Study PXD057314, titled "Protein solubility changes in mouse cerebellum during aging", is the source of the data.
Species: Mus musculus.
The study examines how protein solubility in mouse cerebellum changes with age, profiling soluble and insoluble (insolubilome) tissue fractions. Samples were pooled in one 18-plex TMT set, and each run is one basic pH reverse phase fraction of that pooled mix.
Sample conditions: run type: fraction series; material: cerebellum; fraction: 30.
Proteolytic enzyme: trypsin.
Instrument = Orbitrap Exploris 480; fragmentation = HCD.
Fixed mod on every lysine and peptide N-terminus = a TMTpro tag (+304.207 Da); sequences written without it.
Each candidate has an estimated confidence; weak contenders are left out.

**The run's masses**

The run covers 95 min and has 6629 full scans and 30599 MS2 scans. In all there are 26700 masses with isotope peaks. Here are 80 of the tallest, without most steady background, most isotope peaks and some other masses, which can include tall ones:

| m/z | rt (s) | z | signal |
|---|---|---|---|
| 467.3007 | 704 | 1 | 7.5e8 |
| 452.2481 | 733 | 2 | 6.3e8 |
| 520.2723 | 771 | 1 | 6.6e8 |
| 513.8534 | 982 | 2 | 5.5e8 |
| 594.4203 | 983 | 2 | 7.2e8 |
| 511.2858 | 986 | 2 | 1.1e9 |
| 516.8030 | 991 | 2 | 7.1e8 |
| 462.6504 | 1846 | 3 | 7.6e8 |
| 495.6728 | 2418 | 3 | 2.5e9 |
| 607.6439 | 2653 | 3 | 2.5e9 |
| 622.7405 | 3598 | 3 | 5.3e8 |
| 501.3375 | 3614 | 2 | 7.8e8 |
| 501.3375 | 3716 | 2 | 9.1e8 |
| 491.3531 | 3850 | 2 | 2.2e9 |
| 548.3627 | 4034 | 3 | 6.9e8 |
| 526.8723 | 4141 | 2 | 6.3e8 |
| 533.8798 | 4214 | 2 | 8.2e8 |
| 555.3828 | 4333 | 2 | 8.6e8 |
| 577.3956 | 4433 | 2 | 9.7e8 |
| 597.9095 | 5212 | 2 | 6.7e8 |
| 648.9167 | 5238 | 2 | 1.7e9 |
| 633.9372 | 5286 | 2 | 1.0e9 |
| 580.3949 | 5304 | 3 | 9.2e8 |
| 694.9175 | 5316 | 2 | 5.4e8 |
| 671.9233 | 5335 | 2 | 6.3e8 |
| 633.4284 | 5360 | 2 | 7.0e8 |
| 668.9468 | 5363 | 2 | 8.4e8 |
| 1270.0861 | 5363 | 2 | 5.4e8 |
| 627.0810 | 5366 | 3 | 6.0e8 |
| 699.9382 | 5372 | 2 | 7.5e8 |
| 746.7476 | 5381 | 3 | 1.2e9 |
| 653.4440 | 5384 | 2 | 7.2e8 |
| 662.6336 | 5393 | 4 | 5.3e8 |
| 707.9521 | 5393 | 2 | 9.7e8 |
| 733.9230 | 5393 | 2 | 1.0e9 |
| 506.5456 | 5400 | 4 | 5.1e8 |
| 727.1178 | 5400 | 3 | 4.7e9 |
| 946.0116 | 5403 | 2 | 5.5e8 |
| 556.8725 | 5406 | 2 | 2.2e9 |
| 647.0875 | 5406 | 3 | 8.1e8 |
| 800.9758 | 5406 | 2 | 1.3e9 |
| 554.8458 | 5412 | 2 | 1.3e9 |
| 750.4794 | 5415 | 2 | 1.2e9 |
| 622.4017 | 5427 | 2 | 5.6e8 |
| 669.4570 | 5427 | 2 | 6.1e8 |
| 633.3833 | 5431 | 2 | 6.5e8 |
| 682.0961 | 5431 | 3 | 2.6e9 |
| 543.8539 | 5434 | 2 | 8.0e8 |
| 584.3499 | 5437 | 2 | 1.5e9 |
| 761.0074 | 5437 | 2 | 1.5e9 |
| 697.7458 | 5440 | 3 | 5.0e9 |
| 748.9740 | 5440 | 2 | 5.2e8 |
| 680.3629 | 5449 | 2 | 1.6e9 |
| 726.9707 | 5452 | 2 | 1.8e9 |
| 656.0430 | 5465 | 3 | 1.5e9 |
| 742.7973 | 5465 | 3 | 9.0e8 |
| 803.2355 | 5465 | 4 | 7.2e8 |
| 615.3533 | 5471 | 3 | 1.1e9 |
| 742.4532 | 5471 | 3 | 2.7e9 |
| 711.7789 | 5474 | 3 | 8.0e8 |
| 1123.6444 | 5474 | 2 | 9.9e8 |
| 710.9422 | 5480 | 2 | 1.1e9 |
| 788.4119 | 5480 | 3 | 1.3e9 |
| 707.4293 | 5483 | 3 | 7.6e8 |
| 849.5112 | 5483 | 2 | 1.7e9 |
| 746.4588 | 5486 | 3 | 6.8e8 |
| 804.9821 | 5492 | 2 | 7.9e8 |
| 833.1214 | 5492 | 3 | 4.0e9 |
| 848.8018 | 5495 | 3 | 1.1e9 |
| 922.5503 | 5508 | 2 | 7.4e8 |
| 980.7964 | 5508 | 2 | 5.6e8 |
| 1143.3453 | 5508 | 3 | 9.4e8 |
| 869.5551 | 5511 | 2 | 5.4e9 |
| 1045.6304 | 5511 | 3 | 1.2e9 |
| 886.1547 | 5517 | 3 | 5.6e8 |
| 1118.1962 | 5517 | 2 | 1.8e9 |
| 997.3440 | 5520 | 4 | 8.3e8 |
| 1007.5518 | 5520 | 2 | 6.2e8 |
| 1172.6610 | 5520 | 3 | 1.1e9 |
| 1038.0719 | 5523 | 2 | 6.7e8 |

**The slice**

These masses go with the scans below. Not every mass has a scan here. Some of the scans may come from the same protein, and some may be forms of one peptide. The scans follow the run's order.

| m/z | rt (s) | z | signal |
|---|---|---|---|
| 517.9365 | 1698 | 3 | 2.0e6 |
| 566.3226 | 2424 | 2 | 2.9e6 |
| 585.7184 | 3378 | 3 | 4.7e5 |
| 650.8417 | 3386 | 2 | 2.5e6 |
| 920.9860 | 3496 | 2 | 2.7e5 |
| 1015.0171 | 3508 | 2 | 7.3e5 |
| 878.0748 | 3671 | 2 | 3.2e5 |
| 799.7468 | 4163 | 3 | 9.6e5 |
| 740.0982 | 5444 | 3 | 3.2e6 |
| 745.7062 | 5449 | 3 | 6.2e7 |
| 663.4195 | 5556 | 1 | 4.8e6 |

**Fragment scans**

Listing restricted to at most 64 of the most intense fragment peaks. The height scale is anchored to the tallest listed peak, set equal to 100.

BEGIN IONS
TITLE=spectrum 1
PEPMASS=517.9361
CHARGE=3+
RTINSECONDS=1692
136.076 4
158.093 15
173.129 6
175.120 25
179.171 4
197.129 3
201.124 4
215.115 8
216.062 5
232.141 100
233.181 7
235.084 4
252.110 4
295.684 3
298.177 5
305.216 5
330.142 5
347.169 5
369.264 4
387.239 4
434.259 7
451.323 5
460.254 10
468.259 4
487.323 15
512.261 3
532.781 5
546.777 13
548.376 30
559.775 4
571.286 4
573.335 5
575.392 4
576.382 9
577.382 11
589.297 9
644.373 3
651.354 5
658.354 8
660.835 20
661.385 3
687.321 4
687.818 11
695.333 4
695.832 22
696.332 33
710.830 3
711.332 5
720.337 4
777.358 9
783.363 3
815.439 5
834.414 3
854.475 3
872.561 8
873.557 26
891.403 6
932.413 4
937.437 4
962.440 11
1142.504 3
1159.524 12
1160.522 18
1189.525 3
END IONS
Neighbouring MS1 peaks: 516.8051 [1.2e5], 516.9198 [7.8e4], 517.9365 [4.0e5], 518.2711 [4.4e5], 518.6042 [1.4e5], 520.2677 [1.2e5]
Interpreted peaks: y1 (175.120), y2 (232.141), y3 (347.169), y4 (460.254), y5 (589.297), y6 (720.337), y7 (777.358), y8 (891.403), y9 (962.440), y10++ (559.775), b1 (434.259), b2++ (295.684), b7++ (546.777), b9++ (660.835), y1-NH3 (158.093), y2-NH3 (215.115), y3-NH3 (330.142), y5-H2O (571.286), b2-NH3 (573.335), b3-NH3 (644.373), b5-NH3 (815.439), p-NH3+++ (512.261), tag ion (305.216)
Sequence: ERANGMELDGR
Match confidence: near certain, 99%
Protein: Transformer-2 protein homolog alpha (Tra2a, Q6PFR5) (or a close relative)

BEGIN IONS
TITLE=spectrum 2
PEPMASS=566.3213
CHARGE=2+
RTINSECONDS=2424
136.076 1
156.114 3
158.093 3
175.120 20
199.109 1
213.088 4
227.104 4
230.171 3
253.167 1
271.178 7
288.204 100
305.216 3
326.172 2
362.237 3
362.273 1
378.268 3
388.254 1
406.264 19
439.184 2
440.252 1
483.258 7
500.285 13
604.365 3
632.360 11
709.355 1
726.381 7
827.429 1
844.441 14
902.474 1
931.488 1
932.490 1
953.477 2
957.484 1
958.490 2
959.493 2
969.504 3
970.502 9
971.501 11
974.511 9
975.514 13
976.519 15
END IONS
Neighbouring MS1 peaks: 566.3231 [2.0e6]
Interpreted peaks: y1 (175.120), y2 (288.204), y4 (500.285), y6 (726.381), b1 (406.264), b3 (632.360), b5 (844.441), y1-NH3 (158.093), y2-NH3 (271.178), y4-NH3 (483.258), y6-NH3 (709.355), a1 (378.268), a3 (604.365), PE-CO internal (199.109), PD internal (213.088), PE internal (227.104), PDI internal (326.172), PEPD internal (439.184), tag ion (305.216)
Sequence: TPEPDIR
Match confidence: very likely, 90%
Protein: Adiponectin receptor protein 2 (Adipor2, Q8BQS5)

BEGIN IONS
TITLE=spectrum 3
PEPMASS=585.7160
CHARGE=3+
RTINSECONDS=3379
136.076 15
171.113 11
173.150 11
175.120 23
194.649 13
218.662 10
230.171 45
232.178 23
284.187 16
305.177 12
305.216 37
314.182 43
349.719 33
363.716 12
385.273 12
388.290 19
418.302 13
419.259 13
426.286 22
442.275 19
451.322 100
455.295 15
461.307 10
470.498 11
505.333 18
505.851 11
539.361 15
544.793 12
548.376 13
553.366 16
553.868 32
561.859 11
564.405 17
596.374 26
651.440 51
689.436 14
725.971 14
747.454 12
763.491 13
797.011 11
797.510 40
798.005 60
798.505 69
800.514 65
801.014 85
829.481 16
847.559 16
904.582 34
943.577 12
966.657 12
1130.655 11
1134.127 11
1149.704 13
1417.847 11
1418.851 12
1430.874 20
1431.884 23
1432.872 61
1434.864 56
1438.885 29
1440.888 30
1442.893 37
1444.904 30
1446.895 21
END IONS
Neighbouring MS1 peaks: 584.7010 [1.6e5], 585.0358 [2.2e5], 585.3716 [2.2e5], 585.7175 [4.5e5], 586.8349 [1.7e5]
Interpreted peaks: y1 (451.322), y2 (564.405), y3 (651.440), y5 (847.559), y6 (904.582), b1 (419.259), b2++ (426.286), b6++ (596.374), tag ion (305.216)
Sequence: NKGPVSIK
Match confidence: near certain, 98%
Protein: Splicing factor 3A subunit 1 (Sf3a1, Q8K4Z5)

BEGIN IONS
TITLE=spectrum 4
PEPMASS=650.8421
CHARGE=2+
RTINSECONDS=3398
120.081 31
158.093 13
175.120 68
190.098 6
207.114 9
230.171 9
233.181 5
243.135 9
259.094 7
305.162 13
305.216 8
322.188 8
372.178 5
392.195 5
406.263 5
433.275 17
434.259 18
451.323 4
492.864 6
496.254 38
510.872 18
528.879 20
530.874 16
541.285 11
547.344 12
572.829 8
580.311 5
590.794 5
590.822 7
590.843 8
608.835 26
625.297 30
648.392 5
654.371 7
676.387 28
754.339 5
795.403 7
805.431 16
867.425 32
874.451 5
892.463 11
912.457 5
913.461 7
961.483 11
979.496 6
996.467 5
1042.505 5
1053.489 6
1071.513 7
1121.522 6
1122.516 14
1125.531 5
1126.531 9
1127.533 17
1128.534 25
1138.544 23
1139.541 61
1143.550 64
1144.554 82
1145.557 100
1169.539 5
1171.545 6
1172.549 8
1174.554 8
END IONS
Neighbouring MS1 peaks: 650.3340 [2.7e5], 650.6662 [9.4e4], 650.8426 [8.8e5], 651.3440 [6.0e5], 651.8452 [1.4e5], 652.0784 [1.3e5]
Interpreted peaks: y1 (175.120), y2 (322.188), y4 (496.254), y5 (625.297), y6 (754.339), y7 (867.425), b1 (434.259), b2 (547.344), b3 (676.387), b4 (805.431), b5 (892.463), b6 (979.496), y1-NH3 (158.093), y2-NH3 (305.162), y3-NH3 (392.195), b5-H2O (874.451), b6-H2O (961.483), a1 (406.263), a3 (648.392), LEE internal (372.178), F immonium (120.081), tag ion (305.216)
Sequence: ELEESSFR
Match confidence: near certain, 99%
Protein: Insulin receptor (Insr, P15208)
Likely interfering peptide: QM(ox)SQLEEELGTAHR [z=3] - y5 (541.285), b2 (580.311), y6 (654.371), b4 (795.403), y8 (912.457)

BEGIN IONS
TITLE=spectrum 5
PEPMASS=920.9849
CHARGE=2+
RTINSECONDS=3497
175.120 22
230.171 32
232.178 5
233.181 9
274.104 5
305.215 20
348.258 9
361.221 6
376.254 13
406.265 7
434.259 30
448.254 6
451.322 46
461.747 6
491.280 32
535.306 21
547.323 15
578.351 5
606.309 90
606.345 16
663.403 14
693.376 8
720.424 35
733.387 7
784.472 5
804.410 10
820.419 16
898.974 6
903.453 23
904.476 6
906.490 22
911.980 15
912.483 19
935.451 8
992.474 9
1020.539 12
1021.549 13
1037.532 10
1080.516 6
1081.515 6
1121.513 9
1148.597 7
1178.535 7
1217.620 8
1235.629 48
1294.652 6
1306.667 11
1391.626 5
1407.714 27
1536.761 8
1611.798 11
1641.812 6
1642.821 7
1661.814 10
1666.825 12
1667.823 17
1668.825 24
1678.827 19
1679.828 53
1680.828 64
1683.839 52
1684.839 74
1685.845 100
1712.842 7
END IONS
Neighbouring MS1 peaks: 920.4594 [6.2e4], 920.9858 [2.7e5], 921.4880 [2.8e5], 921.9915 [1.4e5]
Interpreted peaks: y1 (175.120), y3 (361.221), y4 (448.254), y5 (547.323), y7 (733.387), y8 (820.419), y10 (1020.539), y11 (1148.597), y12 (1235.629), y13 (1306.667), y14 (1407.714), b1 (434.259), b2 (535.306), b3 (606.345), b4 (693.376), b7 (1021.549), b10 (1294.652), y12-H2O (1217.620), b5-NH3 (804.410), b6-H2O (904.476), a1 (406.265), a3 (578.351), p-H2O++ (911.980), SGE internal (274.104), tag ion (305.215), p-H2O++ 13C (912.483)
Sequence: ETASQTVSGEVSSVR
Match confidence: near certain, 99%
Protein: Serine/threonine-protein phosphatase 4 regulatory subunit 2 (Ppp4r2, Q0VGB7)
Likely interfering peptide: ADDPTMGEGPDK [z=2] - y1 (451.322), b2 (491.280), b3 (606.309), y3 (663.403), y4 (720.424), y6 (906.490), b6 (935.451), b7 (992.474), y7 (1037.532), b8 (1121.513), b9 (1178.535)

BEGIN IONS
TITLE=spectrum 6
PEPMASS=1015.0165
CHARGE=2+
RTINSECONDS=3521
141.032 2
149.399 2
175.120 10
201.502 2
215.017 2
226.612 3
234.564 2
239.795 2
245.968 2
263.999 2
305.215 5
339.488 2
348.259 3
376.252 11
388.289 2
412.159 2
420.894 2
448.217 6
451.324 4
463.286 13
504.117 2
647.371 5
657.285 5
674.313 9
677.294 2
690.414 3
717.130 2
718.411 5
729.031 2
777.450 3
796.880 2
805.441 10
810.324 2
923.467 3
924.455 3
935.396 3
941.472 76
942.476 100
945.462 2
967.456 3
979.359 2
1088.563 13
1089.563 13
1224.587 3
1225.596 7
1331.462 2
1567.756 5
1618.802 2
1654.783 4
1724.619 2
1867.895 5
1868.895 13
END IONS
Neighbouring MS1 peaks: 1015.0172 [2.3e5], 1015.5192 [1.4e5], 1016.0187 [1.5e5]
Interpreted peaks: y1 (175.120), y4 (448.217), y6 (674.313), y9 (941.472), y12 (1224.587), b1 (376.252), b2 (463.286), b4 (647.371), b5 (718.411), b6 (805.441), b9 (1088.563), y6-NH3 (657.285), y9-H2O (923.467), a1 (348.259), a5 (690.414), a6 (777.450), tag ion (305.215), b9 13C (1089.563)
Sequence: ASPSASPADPGLPEGSER
Match confidence: near certain, 99%
Protein: Regulator of G-protein signaling 20 (Rgs20, Q9QZB1)

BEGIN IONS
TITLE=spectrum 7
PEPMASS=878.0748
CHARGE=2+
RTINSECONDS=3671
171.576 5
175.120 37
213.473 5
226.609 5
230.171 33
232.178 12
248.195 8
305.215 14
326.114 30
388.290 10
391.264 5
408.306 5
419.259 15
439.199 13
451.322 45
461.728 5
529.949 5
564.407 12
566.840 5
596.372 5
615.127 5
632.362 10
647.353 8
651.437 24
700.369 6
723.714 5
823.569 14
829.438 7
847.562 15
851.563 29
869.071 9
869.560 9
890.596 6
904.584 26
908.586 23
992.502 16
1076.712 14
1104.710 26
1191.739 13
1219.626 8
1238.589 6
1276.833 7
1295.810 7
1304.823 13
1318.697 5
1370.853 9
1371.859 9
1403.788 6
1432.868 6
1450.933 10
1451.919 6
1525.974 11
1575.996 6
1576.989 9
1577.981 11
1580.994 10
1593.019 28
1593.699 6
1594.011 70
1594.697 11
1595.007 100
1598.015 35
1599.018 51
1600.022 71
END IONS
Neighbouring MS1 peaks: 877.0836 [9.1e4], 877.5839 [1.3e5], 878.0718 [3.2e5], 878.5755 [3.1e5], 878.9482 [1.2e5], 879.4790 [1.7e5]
The same neutral mass as scan 3, at another charge, but 5 min later. Shared peaks include scan 3's b1, b6++, y1, y2, y3, y5 and y6.
Interpreted peaks: y1 (451.322), y2 (564.407), y3 (651.437), y5 (847.562), y6 (904.584), b1 (419.259), b2 (851.563), b3 (908.586), b5 (1104.710), b6 (1191.739), b6++ (596.372), b7 (1304.823), a1 (391.264), a2 (823.569), a5 (1076.712), a7 (1276.833), p-H2O++ (869.071), p-NH3++ (869.560), tag ion (305.215)
Sequence: NKGPVSIK
Match confidence: near certain, 99%
Protein: Splicing factor 3A subunit 1 (Sf3a1, Q8K4Z5)

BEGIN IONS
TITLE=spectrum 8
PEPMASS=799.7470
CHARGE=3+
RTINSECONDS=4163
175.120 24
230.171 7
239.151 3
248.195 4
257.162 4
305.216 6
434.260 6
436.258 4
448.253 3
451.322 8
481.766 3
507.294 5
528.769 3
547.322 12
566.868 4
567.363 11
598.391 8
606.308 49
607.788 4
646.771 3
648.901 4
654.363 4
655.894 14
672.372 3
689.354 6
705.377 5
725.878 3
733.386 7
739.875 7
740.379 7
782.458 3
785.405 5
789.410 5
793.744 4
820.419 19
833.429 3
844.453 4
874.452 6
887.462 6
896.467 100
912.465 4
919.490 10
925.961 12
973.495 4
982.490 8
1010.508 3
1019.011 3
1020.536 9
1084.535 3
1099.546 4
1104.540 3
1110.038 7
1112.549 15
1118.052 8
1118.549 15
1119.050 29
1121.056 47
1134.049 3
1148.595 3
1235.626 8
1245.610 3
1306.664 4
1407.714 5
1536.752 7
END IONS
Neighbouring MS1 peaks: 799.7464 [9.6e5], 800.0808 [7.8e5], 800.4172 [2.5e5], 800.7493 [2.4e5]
Relative to scan 5, the neutral mass is about 556.26 Da heavier. Shared peaks include that scan's y5, y7, y8, y10, y11, y12, y13 and y14.
Interpreted peaks: y1 (175.120), y4 (448.253), y5 (547.322), y7 (733.386), y8 (820.419), y9 (919.490), y10 (1020.536), y11 (1148.595), y12 (1235.626), y13 (1306.664), y14 (1407.714), y15 (1536.752), y17++ (896.467), y19++ (982.490), b1 (434.260), b3 (606.308), b4 (705.377), b10++ (689.354), b11++ (739.875), b12++ (789.410), b15++ (925.961), b17++ (1019.011), y2-NH3 (257.162), y17-H2O++ (887.462), b5-NH3 (844.453), b6-NH3 (973.495), p-H2O+++ (793.744), tag ion (305.216), b11++ 13C (740.379)
Sequence: EGDVRETASQTVSGEVSSVR
Match confidence: near certain, 99%
Protein: Serine/threonine-protein phosphatase 4 regulatory subunit 2 (Ppp4r2, Q0VGB7)

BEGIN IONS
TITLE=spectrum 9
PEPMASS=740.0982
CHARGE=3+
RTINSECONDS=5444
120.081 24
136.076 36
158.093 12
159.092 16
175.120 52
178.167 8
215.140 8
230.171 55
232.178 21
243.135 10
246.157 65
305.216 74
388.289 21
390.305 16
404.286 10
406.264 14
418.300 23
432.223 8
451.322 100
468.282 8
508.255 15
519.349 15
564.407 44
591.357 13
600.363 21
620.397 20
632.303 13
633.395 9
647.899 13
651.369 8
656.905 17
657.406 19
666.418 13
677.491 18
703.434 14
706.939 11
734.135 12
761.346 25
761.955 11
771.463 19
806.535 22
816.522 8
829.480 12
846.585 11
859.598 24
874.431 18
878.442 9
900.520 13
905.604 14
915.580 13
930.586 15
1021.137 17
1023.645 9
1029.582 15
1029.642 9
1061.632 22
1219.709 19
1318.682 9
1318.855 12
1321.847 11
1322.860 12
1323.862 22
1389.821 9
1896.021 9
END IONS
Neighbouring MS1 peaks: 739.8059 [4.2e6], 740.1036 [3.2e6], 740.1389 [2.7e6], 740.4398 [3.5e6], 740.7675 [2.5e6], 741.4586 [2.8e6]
Interpreted peaks: y1 (175.120), y6 (1061.632), y8 (1219.709), y10 (1389.821), b1 (418.300), b2 (519.349), b3 (666.418), b4 (829.480), b5 (900.520), y1-NH3 (158.093), a1 (390.305), F immonium (120.081), Y immonium (136.076), tag ion (305.216)
Sequence: LTFYAVSAPEKLDR
Match confidence: near certain, 99%
Protein: Protein EFR3 homolog A (Efr3a, Q8BG67)

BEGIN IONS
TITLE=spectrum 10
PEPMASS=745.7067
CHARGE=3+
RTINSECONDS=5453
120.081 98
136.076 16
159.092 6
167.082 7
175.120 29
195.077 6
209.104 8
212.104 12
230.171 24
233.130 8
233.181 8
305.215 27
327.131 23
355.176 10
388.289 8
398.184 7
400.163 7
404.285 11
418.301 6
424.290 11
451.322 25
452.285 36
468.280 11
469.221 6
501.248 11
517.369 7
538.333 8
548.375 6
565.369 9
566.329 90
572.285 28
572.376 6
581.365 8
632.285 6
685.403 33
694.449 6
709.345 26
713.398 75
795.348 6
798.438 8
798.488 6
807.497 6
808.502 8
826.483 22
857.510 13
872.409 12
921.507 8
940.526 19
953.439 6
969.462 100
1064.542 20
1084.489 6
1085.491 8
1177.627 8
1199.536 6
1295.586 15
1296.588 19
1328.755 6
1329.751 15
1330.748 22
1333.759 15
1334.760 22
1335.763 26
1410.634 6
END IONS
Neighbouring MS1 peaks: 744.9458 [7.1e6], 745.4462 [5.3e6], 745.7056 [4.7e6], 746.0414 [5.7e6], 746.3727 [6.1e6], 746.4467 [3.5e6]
Interpreted peaks: y1 (175.120), y3 (501.248), y4 (572.285), y5 (709.345), y5++ (355.176), y6 (872.409), y7 (969.462), y8 (1084.489), y10 (1295.586), b1 (452.285), b2 (566.329), b3 (713.398), b4 (826.483), b5 (940.526), a1 (424.290), a2 (538.333), a3 (685.403), a4 (798.488), HA internal (209.104), NP internal (212.104), PND internal (327.131), PYH internal (398.184), PYHA internal (469.221), PYHAY internal (632.285), PYHAYY internal (795.348), F immonium (120.081), Y immonium (136.076), tag ion (305.215), y8 13C (1085.491), y10 13C (1296.588)
Sequence: FNFLNPNDPYHAYYR
Match confidence: near certain, 99%
Protein: Splicing factor 3A subunit 1 (Sf3a1, Q8K4Z5)

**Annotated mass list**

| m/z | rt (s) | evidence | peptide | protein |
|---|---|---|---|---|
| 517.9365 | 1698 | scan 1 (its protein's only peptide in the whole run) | ERANGMELDGR | Tra2a (or a close relative) (rests on one peptide) |
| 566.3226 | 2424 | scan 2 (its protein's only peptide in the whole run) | TPEPDIR | Adipor2 (rests on one peptide) |
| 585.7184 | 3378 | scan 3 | NKGPVSIK | Sf3a1 |
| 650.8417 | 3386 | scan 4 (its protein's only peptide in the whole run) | ELEESSFR | Insr (rests on one peptide) |
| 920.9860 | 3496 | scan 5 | ETASQTVSGEVSSVR | Ppp4r2 |
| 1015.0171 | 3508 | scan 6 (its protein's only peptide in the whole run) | ASPSASPADPGLPEGSER | Rgs20 (rests on one peptide) |
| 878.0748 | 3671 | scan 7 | NKGPVSIK | Sf3a1 |
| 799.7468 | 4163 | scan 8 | EGDVRETASQTVSGEVSSVR | Ppp4r2 |
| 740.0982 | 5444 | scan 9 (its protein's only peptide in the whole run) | LTFYAVSAPEKLDR | Efr3a (rests on one peptide) |
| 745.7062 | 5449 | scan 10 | FNFLNPNDPYHAYYR | Sf3a1 |
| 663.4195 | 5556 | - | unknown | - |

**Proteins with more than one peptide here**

- Scans 3, 7 and 10: 2 peptides of Splicing factor 3A subunit 1 (Sf3a1, Q8K4Z5). These scans cover residues 81-95 and 699-706 of its 791 residues.
- Scans 5 and 8: 2 peptides of Serine/threonine-protein phosphatase 4 regulatory subunit 2 (Ppp4r2, Q0VGB7). These scans cover residues 253-272 of its 417 residues.